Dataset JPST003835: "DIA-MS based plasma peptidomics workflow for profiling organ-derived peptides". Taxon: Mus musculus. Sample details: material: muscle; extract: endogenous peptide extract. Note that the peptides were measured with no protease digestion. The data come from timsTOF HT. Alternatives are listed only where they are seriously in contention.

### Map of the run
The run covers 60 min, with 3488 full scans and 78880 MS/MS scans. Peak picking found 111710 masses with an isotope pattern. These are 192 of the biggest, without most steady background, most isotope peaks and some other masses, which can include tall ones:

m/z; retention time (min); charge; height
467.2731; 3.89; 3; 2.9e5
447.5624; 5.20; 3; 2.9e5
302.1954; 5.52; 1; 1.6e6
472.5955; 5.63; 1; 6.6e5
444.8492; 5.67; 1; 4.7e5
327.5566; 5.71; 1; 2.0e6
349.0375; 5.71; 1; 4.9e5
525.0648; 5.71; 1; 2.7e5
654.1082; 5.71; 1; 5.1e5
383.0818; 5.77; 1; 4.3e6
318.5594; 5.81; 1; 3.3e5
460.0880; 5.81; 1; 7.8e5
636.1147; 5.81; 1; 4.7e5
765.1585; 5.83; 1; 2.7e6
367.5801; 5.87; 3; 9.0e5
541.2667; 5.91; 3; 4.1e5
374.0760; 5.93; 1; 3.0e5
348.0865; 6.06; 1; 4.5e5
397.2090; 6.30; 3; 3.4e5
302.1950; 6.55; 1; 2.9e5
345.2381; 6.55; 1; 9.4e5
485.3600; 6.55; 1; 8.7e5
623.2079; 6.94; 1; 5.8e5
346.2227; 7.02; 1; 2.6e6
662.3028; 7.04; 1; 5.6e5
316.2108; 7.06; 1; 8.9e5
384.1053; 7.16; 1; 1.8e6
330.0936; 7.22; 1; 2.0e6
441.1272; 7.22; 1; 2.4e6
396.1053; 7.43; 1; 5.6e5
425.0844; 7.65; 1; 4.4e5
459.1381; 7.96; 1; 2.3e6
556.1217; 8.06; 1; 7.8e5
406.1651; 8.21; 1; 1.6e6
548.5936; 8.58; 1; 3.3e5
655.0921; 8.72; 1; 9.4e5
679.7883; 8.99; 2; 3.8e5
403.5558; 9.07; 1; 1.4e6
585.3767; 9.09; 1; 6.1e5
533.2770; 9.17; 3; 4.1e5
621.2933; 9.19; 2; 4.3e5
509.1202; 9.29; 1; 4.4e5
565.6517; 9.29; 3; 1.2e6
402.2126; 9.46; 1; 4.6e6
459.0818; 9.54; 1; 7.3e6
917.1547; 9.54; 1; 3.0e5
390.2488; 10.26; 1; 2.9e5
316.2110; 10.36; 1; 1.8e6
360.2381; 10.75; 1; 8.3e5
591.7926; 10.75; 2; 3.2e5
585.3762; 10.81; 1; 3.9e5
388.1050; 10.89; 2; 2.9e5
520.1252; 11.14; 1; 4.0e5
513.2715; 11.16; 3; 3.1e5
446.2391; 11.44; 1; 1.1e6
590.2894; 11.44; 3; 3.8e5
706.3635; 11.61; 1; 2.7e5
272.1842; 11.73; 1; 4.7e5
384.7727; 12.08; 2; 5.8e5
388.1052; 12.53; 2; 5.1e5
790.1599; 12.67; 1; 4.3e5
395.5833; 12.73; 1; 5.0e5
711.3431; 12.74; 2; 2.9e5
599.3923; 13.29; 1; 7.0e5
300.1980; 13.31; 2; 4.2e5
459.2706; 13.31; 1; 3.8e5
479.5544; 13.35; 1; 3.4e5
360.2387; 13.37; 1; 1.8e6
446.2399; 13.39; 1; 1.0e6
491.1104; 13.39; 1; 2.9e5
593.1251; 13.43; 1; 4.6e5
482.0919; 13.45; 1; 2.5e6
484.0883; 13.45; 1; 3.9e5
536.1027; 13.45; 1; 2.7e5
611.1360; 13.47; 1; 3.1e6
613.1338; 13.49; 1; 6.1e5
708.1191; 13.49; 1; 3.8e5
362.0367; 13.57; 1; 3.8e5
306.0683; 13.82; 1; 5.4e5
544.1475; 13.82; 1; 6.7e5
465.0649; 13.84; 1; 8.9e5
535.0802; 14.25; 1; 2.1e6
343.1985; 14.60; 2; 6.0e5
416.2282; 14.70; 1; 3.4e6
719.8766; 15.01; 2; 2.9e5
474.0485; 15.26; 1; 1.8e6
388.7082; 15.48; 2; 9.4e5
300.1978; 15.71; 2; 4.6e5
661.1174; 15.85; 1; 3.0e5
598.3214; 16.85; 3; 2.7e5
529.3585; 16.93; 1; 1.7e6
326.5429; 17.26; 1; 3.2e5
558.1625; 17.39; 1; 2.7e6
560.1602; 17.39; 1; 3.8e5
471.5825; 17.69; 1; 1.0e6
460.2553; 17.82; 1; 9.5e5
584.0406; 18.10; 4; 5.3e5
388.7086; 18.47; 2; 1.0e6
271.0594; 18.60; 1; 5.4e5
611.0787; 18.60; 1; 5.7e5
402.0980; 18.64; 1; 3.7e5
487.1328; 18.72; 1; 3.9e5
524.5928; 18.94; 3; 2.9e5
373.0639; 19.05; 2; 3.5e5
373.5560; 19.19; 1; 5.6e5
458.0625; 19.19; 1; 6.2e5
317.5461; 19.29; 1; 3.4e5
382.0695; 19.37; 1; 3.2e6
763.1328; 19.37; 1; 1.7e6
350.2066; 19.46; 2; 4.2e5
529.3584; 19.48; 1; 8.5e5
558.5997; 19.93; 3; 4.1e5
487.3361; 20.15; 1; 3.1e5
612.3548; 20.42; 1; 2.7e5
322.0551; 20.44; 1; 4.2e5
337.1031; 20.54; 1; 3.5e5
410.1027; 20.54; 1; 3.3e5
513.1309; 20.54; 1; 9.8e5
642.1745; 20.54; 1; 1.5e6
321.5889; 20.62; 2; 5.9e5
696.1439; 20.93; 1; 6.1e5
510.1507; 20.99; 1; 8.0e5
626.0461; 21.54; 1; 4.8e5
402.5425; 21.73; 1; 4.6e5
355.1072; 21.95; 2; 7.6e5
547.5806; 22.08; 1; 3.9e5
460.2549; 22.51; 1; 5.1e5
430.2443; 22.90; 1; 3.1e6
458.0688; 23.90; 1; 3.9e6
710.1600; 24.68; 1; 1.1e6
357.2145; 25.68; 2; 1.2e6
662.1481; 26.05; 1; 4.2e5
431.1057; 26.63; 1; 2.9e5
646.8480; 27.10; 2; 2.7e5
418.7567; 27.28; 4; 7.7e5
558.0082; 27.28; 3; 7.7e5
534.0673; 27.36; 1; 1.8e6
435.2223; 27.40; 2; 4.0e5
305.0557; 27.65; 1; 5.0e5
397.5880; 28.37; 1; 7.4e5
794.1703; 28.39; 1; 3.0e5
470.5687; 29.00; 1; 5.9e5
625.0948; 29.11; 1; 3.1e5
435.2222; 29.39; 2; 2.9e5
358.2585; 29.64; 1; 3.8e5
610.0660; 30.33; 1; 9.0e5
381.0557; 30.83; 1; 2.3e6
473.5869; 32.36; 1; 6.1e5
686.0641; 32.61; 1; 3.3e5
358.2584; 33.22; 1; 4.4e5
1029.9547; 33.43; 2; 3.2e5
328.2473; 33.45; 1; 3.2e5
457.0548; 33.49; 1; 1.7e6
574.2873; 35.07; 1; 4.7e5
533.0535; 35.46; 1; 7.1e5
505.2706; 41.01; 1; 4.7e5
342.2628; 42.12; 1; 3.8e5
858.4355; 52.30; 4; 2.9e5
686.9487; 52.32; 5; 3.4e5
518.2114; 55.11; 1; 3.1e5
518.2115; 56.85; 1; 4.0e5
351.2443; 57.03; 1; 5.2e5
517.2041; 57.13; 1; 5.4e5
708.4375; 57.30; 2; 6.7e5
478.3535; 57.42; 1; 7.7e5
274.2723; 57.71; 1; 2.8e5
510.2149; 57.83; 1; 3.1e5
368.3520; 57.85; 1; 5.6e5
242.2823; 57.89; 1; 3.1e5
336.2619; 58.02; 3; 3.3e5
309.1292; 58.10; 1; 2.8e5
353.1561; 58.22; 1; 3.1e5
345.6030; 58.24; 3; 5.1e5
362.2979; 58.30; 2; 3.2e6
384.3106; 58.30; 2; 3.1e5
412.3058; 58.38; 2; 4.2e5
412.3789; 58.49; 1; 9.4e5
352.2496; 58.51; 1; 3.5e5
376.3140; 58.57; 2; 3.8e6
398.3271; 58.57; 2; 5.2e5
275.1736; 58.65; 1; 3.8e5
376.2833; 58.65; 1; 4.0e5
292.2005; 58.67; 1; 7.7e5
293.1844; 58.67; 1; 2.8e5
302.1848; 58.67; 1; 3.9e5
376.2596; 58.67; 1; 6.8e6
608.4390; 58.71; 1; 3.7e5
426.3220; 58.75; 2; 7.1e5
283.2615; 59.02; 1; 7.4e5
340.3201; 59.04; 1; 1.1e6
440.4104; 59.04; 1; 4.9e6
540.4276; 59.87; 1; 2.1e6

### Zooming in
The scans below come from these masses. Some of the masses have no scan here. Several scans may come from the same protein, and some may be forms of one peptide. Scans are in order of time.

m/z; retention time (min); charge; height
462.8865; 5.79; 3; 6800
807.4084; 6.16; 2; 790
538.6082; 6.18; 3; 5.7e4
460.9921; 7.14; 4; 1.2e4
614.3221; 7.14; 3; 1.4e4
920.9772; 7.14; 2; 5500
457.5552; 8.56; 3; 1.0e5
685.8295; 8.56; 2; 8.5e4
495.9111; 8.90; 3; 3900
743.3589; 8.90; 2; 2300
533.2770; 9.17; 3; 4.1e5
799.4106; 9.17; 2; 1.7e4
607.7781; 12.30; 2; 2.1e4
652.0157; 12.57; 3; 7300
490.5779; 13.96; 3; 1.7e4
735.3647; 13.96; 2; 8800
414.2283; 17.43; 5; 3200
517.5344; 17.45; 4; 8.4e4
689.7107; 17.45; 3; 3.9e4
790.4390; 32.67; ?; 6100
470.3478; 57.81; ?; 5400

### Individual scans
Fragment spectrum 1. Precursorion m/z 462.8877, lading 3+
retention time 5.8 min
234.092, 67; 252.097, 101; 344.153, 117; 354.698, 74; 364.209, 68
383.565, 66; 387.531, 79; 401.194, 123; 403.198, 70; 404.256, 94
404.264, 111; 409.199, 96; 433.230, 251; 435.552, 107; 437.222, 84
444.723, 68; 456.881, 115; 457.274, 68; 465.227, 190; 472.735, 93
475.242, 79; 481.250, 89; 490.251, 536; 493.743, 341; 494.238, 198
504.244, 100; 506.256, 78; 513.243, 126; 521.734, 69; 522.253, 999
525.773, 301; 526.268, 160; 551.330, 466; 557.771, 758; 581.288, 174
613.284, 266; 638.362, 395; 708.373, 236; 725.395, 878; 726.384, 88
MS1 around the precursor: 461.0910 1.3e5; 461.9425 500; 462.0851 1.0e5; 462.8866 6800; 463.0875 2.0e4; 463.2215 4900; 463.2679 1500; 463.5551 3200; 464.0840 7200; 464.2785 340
Peak annotations: y3+ +KTR (404.26); y4+ +F (551.33); y5+ +S (638.36); y6+ +S (725.40); y8++ +GM[Oxidation] (465.23); y9++ +G (493.74); y10++ +G (522.25); y11++ +A (557.77); b4+ (344.15); y6-NH3+ (708.37); y8-CH4SO++ (433.23); y10-CH4SO++ (490.25); y10-H2O++ (513.24); y11-CH4SO++ (525.77); y12-NH3++ (613.28); parent-H2O+++ (456.88)
Possible identities:
1) GSQAGGGM[Oxidation]SSFKTR [0.99]
Protein: Seminal vesicle secretory protein 5 (Svs5, P30933)

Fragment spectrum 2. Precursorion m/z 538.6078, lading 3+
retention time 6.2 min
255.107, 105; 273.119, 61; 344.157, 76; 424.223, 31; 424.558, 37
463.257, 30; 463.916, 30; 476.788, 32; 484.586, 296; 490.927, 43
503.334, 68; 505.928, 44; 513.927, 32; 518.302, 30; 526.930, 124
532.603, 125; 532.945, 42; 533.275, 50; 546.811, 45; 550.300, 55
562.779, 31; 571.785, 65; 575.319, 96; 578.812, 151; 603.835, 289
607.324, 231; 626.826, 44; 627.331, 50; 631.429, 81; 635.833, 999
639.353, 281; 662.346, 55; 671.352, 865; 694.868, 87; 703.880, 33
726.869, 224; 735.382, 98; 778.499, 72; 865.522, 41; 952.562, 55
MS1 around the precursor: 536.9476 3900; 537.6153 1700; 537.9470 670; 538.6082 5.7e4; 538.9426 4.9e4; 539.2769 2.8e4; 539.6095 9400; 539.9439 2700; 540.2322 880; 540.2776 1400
Compared with scan 1, this peptide measures about 227.16 Da heavier. Shared peaks include that scan's b4+. Shifted by that mass, divided by the ion's charge: that scan's y3+ to 631.43 (y5+ here), y4+ to 778.50 (y6+ here), y5+ to 865.52 (y7+ here), y6+ to 952.56 (y8+ here), y8++ to 578.81 (y10++ here).
Peak annotations: y4+ (503.33); y5+ +K (631.43); y6+ +F (778.50); y7+ +S (865.52); y8+ +S (952.56); y8++ (476.79); y9++ +M[Oxidation] (550.30); y10++ +G (578.81); y11++ +G (607.32); y12++ +G (635.83); y13++ +A (671.35); y14++ +Q (735.38); b3+ +GSQ (273.12); b4+ +A (344.16); y9-CH4SO++ (518.30); y10-CH4SO++ (546.81); y12-CH4SO++ (603.84); y12-H2O++ (626.83); y12-NH3++ (627.33); y13-CH4SO++ (639.35); y13-H2O++ (662.35); y14-NH3++ (726.87); b3-H2O+ (255.11); parent-H2O+++ (532.60)
Possible identities:
1) GSQAGGGM[Oxidation]SSFKTRVK [0.99]
Protein: Seminal vesicle secretory protein 5 (Svs5, P30933)

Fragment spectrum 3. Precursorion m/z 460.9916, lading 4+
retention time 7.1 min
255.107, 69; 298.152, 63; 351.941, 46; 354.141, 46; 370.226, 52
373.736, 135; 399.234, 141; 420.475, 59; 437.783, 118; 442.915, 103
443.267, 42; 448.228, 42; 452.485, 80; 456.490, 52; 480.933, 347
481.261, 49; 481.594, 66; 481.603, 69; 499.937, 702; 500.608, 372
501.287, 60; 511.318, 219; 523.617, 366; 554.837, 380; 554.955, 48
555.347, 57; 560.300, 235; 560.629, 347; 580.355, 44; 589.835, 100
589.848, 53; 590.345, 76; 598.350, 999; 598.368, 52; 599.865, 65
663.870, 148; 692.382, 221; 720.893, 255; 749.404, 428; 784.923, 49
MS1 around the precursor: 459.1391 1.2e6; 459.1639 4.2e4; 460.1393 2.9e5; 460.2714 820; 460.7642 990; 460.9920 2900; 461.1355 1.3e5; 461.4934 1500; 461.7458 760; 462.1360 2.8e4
Relative to scan 2, this peptide measures about 227.14 Da heavier. Shifted by that mass, divided by the ion's charge: scan 2's y9++ to 663.87 (y11++ here), y10++ to 692.38 (y12++ here), y11++ to 720.89 (y13++ here), y12++ to 749.40 (y14++ here), y13++ to 784.92 (y15++ here).
Peak annotations: y6++ (373.74); y7++ +K (437.78); y8++ +F (511.32); y9++ +S (554.84); y9+++ (370.23); y10++ +S (598.35); y10+++ (399.23); y11++ +M (663.87); y11+++ (442.92); y12++ +G (692.38); y13++ +G (720.89); y13+++ (480.93); y14++ +G (749.40); y14+++ (499.94); y15++ +A (784.92); y15+++ (523.62); y10-NH3++ (589.84); b3-H2O+ (255.11); parent-H2O++++ (456.49)
Possible identities:
1) GSQAGGGMSSFKTRVKSR [0.99]
Protein: Seminal vesicle secretory protein 5 (Svs5, P30933)

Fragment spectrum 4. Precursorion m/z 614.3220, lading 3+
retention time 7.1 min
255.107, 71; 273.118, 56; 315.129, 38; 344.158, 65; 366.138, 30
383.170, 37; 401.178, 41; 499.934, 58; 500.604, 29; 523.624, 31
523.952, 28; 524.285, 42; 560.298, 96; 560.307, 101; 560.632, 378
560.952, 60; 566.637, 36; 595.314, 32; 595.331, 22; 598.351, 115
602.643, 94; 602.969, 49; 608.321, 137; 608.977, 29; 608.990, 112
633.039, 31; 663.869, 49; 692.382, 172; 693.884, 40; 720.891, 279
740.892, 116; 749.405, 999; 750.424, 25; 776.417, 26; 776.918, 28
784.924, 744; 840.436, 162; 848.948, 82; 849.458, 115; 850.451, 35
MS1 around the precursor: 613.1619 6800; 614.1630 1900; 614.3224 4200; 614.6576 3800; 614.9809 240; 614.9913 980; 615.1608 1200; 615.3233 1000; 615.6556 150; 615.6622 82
Same neutral mass as scan 3, in a different charge state and at about the same time. Recurring here: scan 3's y10++, y11++, y12++, y13++, y14++ and y15++.
Peak annotations: y10++ (598.35); y11++ +M (663.87); y12++ +G (692.38); y13++ +G (720.89); y14++ +G (749.41); y15++ +A (784.92); y16++ +Q (848.95); y17+++ +S (595.31); b3+ +GSQ (273.12); b4+ +A (344.16); b5+ +G (401.18); y14-NH3++ (740.89); y15-NH3++ (776.42); y16-NH3++ (840.44); b3-H2O+ (255.11); b5-H2O+ (383.17); parent-H2O+++ (608.32); y15-NH3++ isotope (776.92)
Possible identities:
1) GSQAGGGMSSFKTRVKSR [0.90]
Protein: Seminal vesicle secretory protein 5 (Svs5, P30933)

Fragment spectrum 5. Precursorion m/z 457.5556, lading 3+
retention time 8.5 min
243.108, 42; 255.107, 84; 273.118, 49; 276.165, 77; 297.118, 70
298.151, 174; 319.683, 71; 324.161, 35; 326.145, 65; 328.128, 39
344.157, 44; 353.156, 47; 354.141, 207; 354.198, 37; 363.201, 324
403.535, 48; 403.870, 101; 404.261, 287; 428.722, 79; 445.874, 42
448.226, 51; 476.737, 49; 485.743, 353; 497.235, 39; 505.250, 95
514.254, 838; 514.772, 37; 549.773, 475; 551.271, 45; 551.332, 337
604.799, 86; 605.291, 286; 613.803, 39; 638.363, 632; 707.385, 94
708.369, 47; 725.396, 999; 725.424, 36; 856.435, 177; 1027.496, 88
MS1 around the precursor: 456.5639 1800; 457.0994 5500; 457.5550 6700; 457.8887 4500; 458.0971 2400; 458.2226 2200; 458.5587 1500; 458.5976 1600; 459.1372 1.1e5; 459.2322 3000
Compared with scan 1, the neutral mass is about 16.00 Da lighter. The peaks in common include scan 1's b4+, y3+, y4+, y5+ and y6+. Shifted by that mass, divided by the ion's charge: scan 1's y9++ to 485.74, y10++ to 514.25, y11++ to 549.77.
Peak annotations: y2+ +TR (276.17); y3+ +K (404.26); y4+ +F (551.33); y5+ +S (638.36); y5++ (319.68); y6+ +S (725.40); y6++ (363.20); y7+ +M (856.44); y7++ (428.72); y9++ +GG (485.74); y10+ +G (1027.50); y10++ (514.25); y11++ +A (549.77); y12++ +Q (613.80); b3+ +GSQ (273.12); b4+ +A (344.16); y6-H2O+ (707.39); y6-NH3+ (708.37); y6-H2O++ (354.20); y8-H2O++ (448.23); y9-H2O++ (476.74); y10-H2O++ (505.25); y12-H2O++ (604.80); y12-NH3++ (605.29); b3-H2O+ (255.11); b4-H2O+ (326.15); int AGGG (243.11)
Possible identities:
1) GSQAGGGMSSFKTR [0.99]
Protein: Seminal vesicle secretory protein 5 (Svs5, P30933)

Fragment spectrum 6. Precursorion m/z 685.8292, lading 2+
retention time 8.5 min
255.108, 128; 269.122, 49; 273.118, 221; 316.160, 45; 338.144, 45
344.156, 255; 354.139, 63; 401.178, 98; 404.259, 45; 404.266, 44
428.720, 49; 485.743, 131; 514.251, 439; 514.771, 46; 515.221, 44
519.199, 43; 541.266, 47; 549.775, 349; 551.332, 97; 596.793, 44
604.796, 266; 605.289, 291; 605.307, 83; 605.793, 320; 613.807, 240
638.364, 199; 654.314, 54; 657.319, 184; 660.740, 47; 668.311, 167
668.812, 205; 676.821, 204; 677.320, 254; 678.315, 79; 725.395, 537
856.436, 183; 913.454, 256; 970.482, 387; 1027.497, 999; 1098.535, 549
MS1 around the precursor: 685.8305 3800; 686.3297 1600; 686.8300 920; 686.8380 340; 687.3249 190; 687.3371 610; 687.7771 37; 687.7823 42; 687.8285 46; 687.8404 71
Same neutral mass as scan 5, at another charge and at about the same time. Recurring here: that scan's y6+, y7+, y7++, y9++, y10+, y10++, y11++ and y12++.
Peak annotations: y3+ +KTR (404.26); y4+ +F (551.33); y5+ +S (638.36); y6+ +S (725.40); y7+ +M (856.44); y7++ (428.72); y8+ +G (913.45); y9+ +G (970.48); y9++ (485.74); y10+ +G (1027.50); y10++ (514.25); y11+ +A (1098.54); y11++ (549.78); y12++ +Q (613.81); y13++ +S (657.32); b3+ +GSQ (273.12); b4+ +A (344.16); b5+ +G (401.18); b7+ +GG (515.22); y12-H2O++ (604.80); y12-NH3++ (605.29); b3-H2O+ (255.11); a4+ (316.16); parent-H2O++ (676.82); parent-NH3++ (677.32); y12-NH3++ isotope (605.79)
Possible identities:
1) GSQAGGGMSSFKTR [0.99]
Protein: Seminal vesicle secretory protein 5 (Svs5, P30933)

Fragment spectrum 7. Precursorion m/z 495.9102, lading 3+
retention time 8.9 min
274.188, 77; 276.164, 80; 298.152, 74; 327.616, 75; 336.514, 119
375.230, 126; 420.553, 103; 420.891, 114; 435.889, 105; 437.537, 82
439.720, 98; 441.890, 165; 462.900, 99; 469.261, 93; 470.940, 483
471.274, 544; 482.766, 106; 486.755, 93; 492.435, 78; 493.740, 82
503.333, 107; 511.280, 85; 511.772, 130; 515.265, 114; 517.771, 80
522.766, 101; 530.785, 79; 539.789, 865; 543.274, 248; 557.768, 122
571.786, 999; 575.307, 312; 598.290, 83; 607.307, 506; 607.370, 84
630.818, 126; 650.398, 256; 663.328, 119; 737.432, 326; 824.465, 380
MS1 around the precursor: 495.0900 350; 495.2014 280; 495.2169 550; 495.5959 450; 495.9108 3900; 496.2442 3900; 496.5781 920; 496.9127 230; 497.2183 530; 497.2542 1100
Against scan 1, this peptide measures about 99.07 Da heavier. Shifted by that mass, divided by the ion's charge: that scan's y3+ to 503.33 (y4+ here), y4+ to 650.40 (y5+ here), y5+ to 737.43 (y6+ here), y6+ to 824.47 (y7+ here), y9++ to 543.27 (y10++ here).
Peak annotations: y2+ +RV (274.19); y3+ +T (375.23); y4+ +K (503.33); y5+ +F (650.40); y6+ +S (737.43); y7+ +S (824.47); y10++ +GGM[Oxidation] (543.27); y11++ +G (571.79); y12++ +A (607.31); y10-CH4SO++ (511.28); y11-CH4SO++ (539.79); y12-CH4SO++ (575.31)
Possible identities:
1) GSQAGGGM[Oxidation]SSFKTRV [0.99]
Protein: Seminal vesicle secretory protein 5 (Svs5, P30933)

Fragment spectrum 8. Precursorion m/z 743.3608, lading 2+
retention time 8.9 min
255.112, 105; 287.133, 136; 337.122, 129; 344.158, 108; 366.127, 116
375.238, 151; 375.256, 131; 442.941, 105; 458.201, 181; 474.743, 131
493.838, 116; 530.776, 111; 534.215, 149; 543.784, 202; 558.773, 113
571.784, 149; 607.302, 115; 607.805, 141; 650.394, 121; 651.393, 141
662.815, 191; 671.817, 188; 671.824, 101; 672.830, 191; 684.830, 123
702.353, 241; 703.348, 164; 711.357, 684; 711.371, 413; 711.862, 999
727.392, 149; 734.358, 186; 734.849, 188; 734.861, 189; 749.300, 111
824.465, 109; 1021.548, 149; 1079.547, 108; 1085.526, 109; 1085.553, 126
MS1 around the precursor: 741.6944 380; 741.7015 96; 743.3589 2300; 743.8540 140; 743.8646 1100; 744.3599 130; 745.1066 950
Same neutral mass as scan 7, at another charge and at about the same time. Shared peaks include scan 7's y3+, y5+, y7+, y11++ and y12++.
Peak annotations: y3+ +TRV (375.24); y5+ +FK (650.39); y7+ +SS (824.47); y10+ +GGM[Oxidation] (1085.55); y11++ +G (571.78); y12++ +A (607.30); b4+ (344.16); b6+ +GG (458.20); b9+ +GM[Oxidation]S (749.30); b14++ (684.83); y10-CH4SO+ (1021.55); y13-NH3++ (662.82); b3-H2O+ (255.11); parent-H2O++ (734.36); parent-NH3++ (734.85); y12++ isotope (607.81); parent-H2O++ isotope (734.86)
Possible identities:
1) GSQAGGGM[Oxidation]SSFKTRV [0.99]
Protein: Seminal vesicle secretory protein 5 (Svs5, P30933)

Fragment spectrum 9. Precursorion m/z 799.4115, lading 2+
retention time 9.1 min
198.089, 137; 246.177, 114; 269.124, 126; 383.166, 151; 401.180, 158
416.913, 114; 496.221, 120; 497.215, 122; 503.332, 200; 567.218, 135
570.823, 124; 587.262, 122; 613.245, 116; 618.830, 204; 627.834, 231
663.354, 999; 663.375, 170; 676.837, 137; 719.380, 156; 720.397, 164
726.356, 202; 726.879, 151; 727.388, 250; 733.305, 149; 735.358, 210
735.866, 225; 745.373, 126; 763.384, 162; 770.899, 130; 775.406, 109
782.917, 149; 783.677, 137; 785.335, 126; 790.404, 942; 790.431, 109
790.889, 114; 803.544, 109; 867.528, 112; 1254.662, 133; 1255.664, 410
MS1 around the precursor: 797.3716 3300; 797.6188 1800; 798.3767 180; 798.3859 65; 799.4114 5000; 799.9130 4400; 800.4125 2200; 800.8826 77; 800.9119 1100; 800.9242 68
Against scan 2, the neutral mass is about 15.99 Da lighter. Shared peaks include scan 2's y4+. Shifted by that mass, divided by the ion's charge: scan 2's y10++ to 570.82, y12++ to 627.83, y13++ to 663.35, y14++ to 727.39.
Peak annotations: y2+ +VK (246.18); y4+ +TR (503.33); y10++ (570.82); y12+ +GG (1254.66); y12++ (627.83); y13++ +A (663.35); y14++ +Q (727.39); y15++ +S (770.90); b5+ (401.18); b9+ (733.31); b15++ (726.36); y12-H2O++ (618.83); b5-H2O+ (383.17); b7-H2O+ (497.22); parent-H2O++ (790.40); parent-NH3++ (790.89)
Possible identities:
1) GSQAGGGMSSFKTRVK [0.99]
Protein: Seminal vesicle secretory protein 5 (Svs5, P30933)

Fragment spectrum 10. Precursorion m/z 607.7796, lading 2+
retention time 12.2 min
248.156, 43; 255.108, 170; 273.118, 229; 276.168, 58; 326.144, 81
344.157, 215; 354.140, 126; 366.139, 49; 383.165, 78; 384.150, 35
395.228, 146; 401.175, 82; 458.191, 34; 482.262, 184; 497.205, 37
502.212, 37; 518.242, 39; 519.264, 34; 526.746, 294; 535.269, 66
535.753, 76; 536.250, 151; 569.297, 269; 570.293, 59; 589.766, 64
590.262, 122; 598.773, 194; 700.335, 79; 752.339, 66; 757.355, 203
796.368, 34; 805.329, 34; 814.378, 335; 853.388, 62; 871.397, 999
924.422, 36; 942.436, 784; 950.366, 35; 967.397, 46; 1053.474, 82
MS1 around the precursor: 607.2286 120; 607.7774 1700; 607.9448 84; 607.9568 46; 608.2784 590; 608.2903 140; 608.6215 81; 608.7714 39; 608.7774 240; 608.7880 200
Compared with scan 6, the neutral mass is about 156.10 Da lighter. Recurring here: scan 6's b3+, b4+ and b5+. Moved by the same mass: that scan's y3+ to 248.16 (y2+ here), y4+ to 395.23 (y3+ here), y5+ to 482.26 (y4+ here), y6+ to 569.30 (y5+ here), y7+ to 700.34 (y6+ here).
Peak annotations: y2+ +KT (248.16); y3+ +F (395.23); y4+ +S (482.26); y5+ +S (569.30); y6+ +M (700.34); y7+ +G (757.36); y8+ +G (814.38); y9+ +G (871.40); y10+ +A (942.44); y11++ +Q (535.75); b3+ +GSQ (273.12); b4+ +A (344.16); b5+ +G (401.18); b11+ (967.40); y8-H2O+ (796.37); y9-H2O+ (853.39); y10-H2O+ (924.42); y11-NH3+ (1053.47); y11-H2O++ (526.75); b3-H2O+ (255.11); b4-H2O+ (326.14); b5-H2O+ (383.17); b5-NH3+ (384.15); b7-H2O+ (497.21); b11-NH3+ (950.37); parent-H2O++ (598.77)
Possible identities:
1) GSQAGGGMSSFKT [0.99]
Protein: Seminal vesicle secretory protein 5 (Svs5, P30933)

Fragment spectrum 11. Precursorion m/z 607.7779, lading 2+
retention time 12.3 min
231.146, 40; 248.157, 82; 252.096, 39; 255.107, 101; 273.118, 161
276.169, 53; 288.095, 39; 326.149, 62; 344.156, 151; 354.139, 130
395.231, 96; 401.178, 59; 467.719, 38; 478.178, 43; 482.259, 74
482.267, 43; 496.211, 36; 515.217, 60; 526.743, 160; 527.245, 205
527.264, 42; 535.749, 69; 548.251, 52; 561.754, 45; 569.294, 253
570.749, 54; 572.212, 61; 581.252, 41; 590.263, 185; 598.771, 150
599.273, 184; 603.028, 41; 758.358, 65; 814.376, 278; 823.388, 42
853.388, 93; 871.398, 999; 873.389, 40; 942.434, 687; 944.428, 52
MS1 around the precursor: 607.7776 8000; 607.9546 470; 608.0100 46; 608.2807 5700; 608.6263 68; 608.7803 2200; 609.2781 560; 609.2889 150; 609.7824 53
The same precursor as scan 10 and at about the same time. Shared peaks include that scan's y2+, y3+, y4+, y5+, y8+, y9+, y10+ and y11++.
Peak annotations: y2+ +KT (248.16); y3+ +F (395.23); y4+ +S (482.26); y5+ +S (569.29); y8+ +GGM (814.38); y9+ +G (871.40); y10+ +A (942.43); y11++ +Q (535.75); b3+ +GSQ (273.12); b4+ +A (344.16); b5+ +G (401.18); b7+ +GG (515.22); b12++ (548.25); y9-H2O+ (853.39); y11-H2O++ (526.74); y11-NH3++ (527.25); y12-NH3++ (570.75); b3-H2O+ (255.11); b4-H2O+ (326.15); parent-H2O++ (598.77); parent-NH3++ (599.27); int FK (276.17)
Possible identities:
1) GSQAGGGMSSFKT [0.99]
Protein: Seminal vesicle secretory protein 5 (Svs5, P30933)

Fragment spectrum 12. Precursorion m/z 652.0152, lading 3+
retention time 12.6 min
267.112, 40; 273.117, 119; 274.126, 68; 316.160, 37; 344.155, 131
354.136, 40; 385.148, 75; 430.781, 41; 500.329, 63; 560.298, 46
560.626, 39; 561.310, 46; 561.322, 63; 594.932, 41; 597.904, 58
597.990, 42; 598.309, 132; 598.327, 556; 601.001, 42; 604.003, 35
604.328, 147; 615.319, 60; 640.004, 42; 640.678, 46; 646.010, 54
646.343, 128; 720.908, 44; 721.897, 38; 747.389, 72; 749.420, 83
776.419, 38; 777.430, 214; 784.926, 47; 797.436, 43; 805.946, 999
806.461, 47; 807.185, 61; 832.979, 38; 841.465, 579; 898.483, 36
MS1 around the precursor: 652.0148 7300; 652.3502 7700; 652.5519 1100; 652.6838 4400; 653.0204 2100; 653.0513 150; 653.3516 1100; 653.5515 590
Compared with scan 4, the neutral mass is about 113.08 Da heavier. Recurring here: that scan's b3+ and b4+. Shifted by that mass, divided by the ion's charge: scan 4's y13++ to 777.43 (y14++ here), y14++ to 805.95 (y15++ here), y15++ to 841.47 (y16++ here).
Peak annotations: y14++ (777.43); y15++ +G (805.95); y16++ +A (841.47); y16+++ (561.31); b3+ +GSQ (273.12); b4+ +A (344.16); y15-NH3++ (797.44); a4+ (316.16); parent-H2O+++ (646.01); parent-NH3+++ (646.34)
Possible identities:
1) GSQAGGGMSSFKTRVKSRI [0.60]
2) something unlisted [0.40]
Protein: Seminal vesicle secretory protein 5 (Svs5, P30933), if the peptide is right

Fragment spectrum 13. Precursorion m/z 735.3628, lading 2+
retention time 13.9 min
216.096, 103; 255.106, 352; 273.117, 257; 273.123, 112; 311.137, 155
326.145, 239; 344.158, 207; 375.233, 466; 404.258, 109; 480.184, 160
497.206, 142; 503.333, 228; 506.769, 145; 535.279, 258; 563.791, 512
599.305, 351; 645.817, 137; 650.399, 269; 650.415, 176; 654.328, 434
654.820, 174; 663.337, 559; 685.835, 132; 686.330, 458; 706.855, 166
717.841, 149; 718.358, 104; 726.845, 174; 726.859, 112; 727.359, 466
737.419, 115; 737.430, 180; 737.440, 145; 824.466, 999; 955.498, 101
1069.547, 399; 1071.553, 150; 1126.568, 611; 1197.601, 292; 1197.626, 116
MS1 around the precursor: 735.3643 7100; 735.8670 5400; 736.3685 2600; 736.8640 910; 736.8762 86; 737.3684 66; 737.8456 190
Relative to scan 8, the neutral mass is about 16.00 Da lighter. Shared peaks include that scan's b4+, y3+, y5+ and y7+. Shifted by that mass, divided by the ion's charge: that scan's y10+ to 1069.55, y11++ to 563.79, y12++ to 599.31.
Peak annotations: y3+ +TRV (375.23); y4+ +K (503.33); y5+ +F (650.40); y6+ +S (737.43); y7+ +S (824.47); y8+ +M (955.50); y9++ +G (506.77); y10+ +G (1069.55); y10++ (535.28); y11+ +G (1126.57); y11++ (563.79); y12+ +A (1197.60); y12++ (599.31); y13++ +Q (663.34); y14++ +S (706.86); b3+ +GSQ (273.12); b4+ +A (344.16); y13-H2O++ (654.33); y13-NH3++ (654.82); b3-H2O+ (255.11); b4-H2O+ (326.15); b7-H2O+ (497.21); parent-NH3++ (726.85); int SQ (216.10)
Possible identities:
1) GSQAGGGMSSFKTRV [0.99]
Protein: Seminal vesicle secretory protein 5 (Svs5, P30933)

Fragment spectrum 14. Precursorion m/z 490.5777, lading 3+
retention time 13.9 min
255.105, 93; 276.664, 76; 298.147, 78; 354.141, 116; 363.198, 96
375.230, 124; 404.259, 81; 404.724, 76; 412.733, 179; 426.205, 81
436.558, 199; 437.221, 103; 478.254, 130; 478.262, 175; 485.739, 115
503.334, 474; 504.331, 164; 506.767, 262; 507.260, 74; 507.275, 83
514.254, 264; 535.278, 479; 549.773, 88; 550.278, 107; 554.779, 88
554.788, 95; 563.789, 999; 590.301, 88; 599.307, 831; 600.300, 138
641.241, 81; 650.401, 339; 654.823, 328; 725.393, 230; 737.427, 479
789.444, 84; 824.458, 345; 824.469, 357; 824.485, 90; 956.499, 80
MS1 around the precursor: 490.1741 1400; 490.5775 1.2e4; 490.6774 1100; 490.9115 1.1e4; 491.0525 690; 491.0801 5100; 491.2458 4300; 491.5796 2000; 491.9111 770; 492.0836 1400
The same neutral mass as scan 13, at another charge and at about the same time. Shared peaks include that scan's y4+, y5+, y6+, y7+, y9++, y10++, y11++ and y12++.
Peak annotations: y3+ +TRV (375.23); y4+ +K (503.33); y5+ +F (650.40); y6+ +S (737.43); y7+ +S (824.46); y7++ (412.73); y8++ +M (478.25); y9++ +G (506.77); y10++ +G (535.28); y11++ +G (563.79); y12++ +A (599.31); y11-H2O++ (554.78); y12-H2O++ (590.30); y13-NH3++ (654.82); b3-H2O+ (255.11)
Possible identities:
1) GSQAGGGMSSFKTRV [0.99]
Protein: Seminal vesicle secretory protein 5 (Svs5, P30933)

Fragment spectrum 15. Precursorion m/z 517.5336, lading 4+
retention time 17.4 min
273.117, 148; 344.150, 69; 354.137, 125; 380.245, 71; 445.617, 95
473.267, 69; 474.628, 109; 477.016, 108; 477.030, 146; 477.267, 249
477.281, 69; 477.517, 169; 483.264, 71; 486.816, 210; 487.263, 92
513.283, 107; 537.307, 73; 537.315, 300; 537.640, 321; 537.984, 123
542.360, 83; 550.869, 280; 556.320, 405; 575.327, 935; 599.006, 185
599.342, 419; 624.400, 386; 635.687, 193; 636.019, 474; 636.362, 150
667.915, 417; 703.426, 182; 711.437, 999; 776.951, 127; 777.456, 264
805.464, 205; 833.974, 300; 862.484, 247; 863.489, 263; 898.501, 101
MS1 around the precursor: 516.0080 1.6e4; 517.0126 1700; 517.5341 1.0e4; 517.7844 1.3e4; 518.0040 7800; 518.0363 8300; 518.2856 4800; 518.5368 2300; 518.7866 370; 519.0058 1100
Relative to scan 4, the neutral mass is about 226.16 Da heavier. Recurring here: scan 4's b3+ and b4+. Shifted by that mass, divided by the ion's charge: scan 4's y10++ to 711.44 (y12++ here), y11++ to 776.95 (y13++ here), y12++ to 805.46 (y14++ here), y13++ to 833.97 (y15++ here), y14++ to 862.48 (y16++ here).
Peak annotations: y8++ (486.82); y9++ +K (550.87); y10++ +F (624.40); y11++ +S (667.92); y11+++ (445.62); y12++ +S (711.44); y12+++ (474.63); y13++ +M (776.95); y14++ +G (805.46); y14+++ (537.32); y15++ +G (833.97); y15+++ (556.32); y16++ +G (862.48); y16+++ (575.33); y17+++ +A (599.01); b3+ +GSQ (273.12); b4+ +A (344.15); y9-NH3++ (542.36); parent-NH3++++ (513.28)
Possible identities:
1) GSQAGGGMSSFKTRVKSRIL [0.99]
Protein: Seminal vesicle secretory protein 5 (Svs5, P30933)

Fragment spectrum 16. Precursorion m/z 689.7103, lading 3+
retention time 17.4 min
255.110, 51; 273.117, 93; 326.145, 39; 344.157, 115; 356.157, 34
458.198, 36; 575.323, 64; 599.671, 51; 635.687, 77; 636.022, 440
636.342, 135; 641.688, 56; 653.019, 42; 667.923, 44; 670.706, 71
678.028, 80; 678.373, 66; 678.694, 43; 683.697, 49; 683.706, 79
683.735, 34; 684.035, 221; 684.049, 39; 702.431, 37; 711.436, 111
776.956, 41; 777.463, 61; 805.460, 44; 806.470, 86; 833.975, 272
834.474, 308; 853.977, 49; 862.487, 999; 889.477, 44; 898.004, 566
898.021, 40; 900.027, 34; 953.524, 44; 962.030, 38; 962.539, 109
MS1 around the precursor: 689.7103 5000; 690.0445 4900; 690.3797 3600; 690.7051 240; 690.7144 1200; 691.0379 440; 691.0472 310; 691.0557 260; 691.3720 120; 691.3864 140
The same neutral mass as scan 15, in a different charge state and at about the same time. The peaks in common include scan 15's b3+, b4+, y11++, y12++, y13++, y14++, y15++ and y16++.
Peak annotations: y11++ (667.92); y12++ +S (711.44); y13++ +M (776.96); y14++ +G (805.46); y15++ +G (833.98); y16++ +G (862.49); y17++ +A (898.00); y18++ +Q (962.03); y18+++ (641.69); y19+++ +S (670.71); b3+ +GSQ (273.12); b4+ +A (344.16); b6+ +GG (458.20); y12-H2O++ (702.43); y16-NH3++ (853.98); y17-NH3++ (889.48); y18-NH3++ (953.52); b3-H2O+ (255.11); b4-H2O+ (326.15); parent-H2O+++ (683.71); parent-NH3+++ (684.04); y13++ isotope (777.46); y15++ isotope (834.47)
Possible identities:
1) GSQAGGGMSSFKTRVKSRIL [0.90]
Protein: Seminal vesicle secretory protein 5 (Svs5, P30933)

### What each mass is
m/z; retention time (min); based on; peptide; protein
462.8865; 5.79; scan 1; GSQAGGGM[Oxidation]SSFKTR; Svs5
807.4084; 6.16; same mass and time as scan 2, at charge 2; GSQAGGGM[Oxidation]SSFKTRVK; Svs5
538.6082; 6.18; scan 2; GSQAGGGM[Oxidation]SSFKTRVK; Svs5
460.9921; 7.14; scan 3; GSQAGGGMSSFKTRVKSR; Svs5
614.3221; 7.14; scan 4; GSQAGGGMSSFKTRVKSR; Svs5
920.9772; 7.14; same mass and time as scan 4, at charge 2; GSQAGGGMSSFKTRVKSR; Svs5
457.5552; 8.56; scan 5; GSQAGGGMSSFKTR; Svs5
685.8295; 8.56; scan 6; GSQAGGGMSSFKTR; Svs5
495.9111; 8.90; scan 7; GSQAGGGM[Oxidation]SSFKTRV; Svs5
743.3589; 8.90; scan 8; GSQAGGGM[Oxidation]SSFKTRV; Svs5
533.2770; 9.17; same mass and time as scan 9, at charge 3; GSQAGGGMSSFKTRVK; Svs5
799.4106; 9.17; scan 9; GSQAGGGMSSFKTRVK; Svs5
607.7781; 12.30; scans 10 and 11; GSQAGGGMSSFKT; Svs5
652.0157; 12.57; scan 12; GSQAGGGMSSFKTRVKSRI (uncertain); Svs5, if the peptide is right
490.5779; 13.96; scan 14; GSQAGGGMSSFKTRV; Svs5
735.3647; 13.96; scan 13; GSQAGGGMSSFKTRV; Svs5
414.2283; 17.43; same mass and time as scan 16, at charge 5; GSQAGGGMSSFKTRVKSRIL; Svs5
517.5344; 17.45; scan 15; GSQAGGGMSSFKTRVKSRIL; Svs5
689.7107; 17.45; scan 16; GSQAGGGMSSFKTRVKSRIL; Svs5
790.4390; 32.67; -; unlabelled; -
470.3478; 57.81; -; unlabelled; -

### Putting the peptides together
- Scans 1, 2, 3, 4, 5, 6, 7, 8, 9, 10, 11, 13, 14, 15 and 16: 6 peptides of Seminal vesicle secretory protein 5 (Svs5, P30933). These scans cover residues 102-121 of its 122 residues. Scan 12 may belong here too.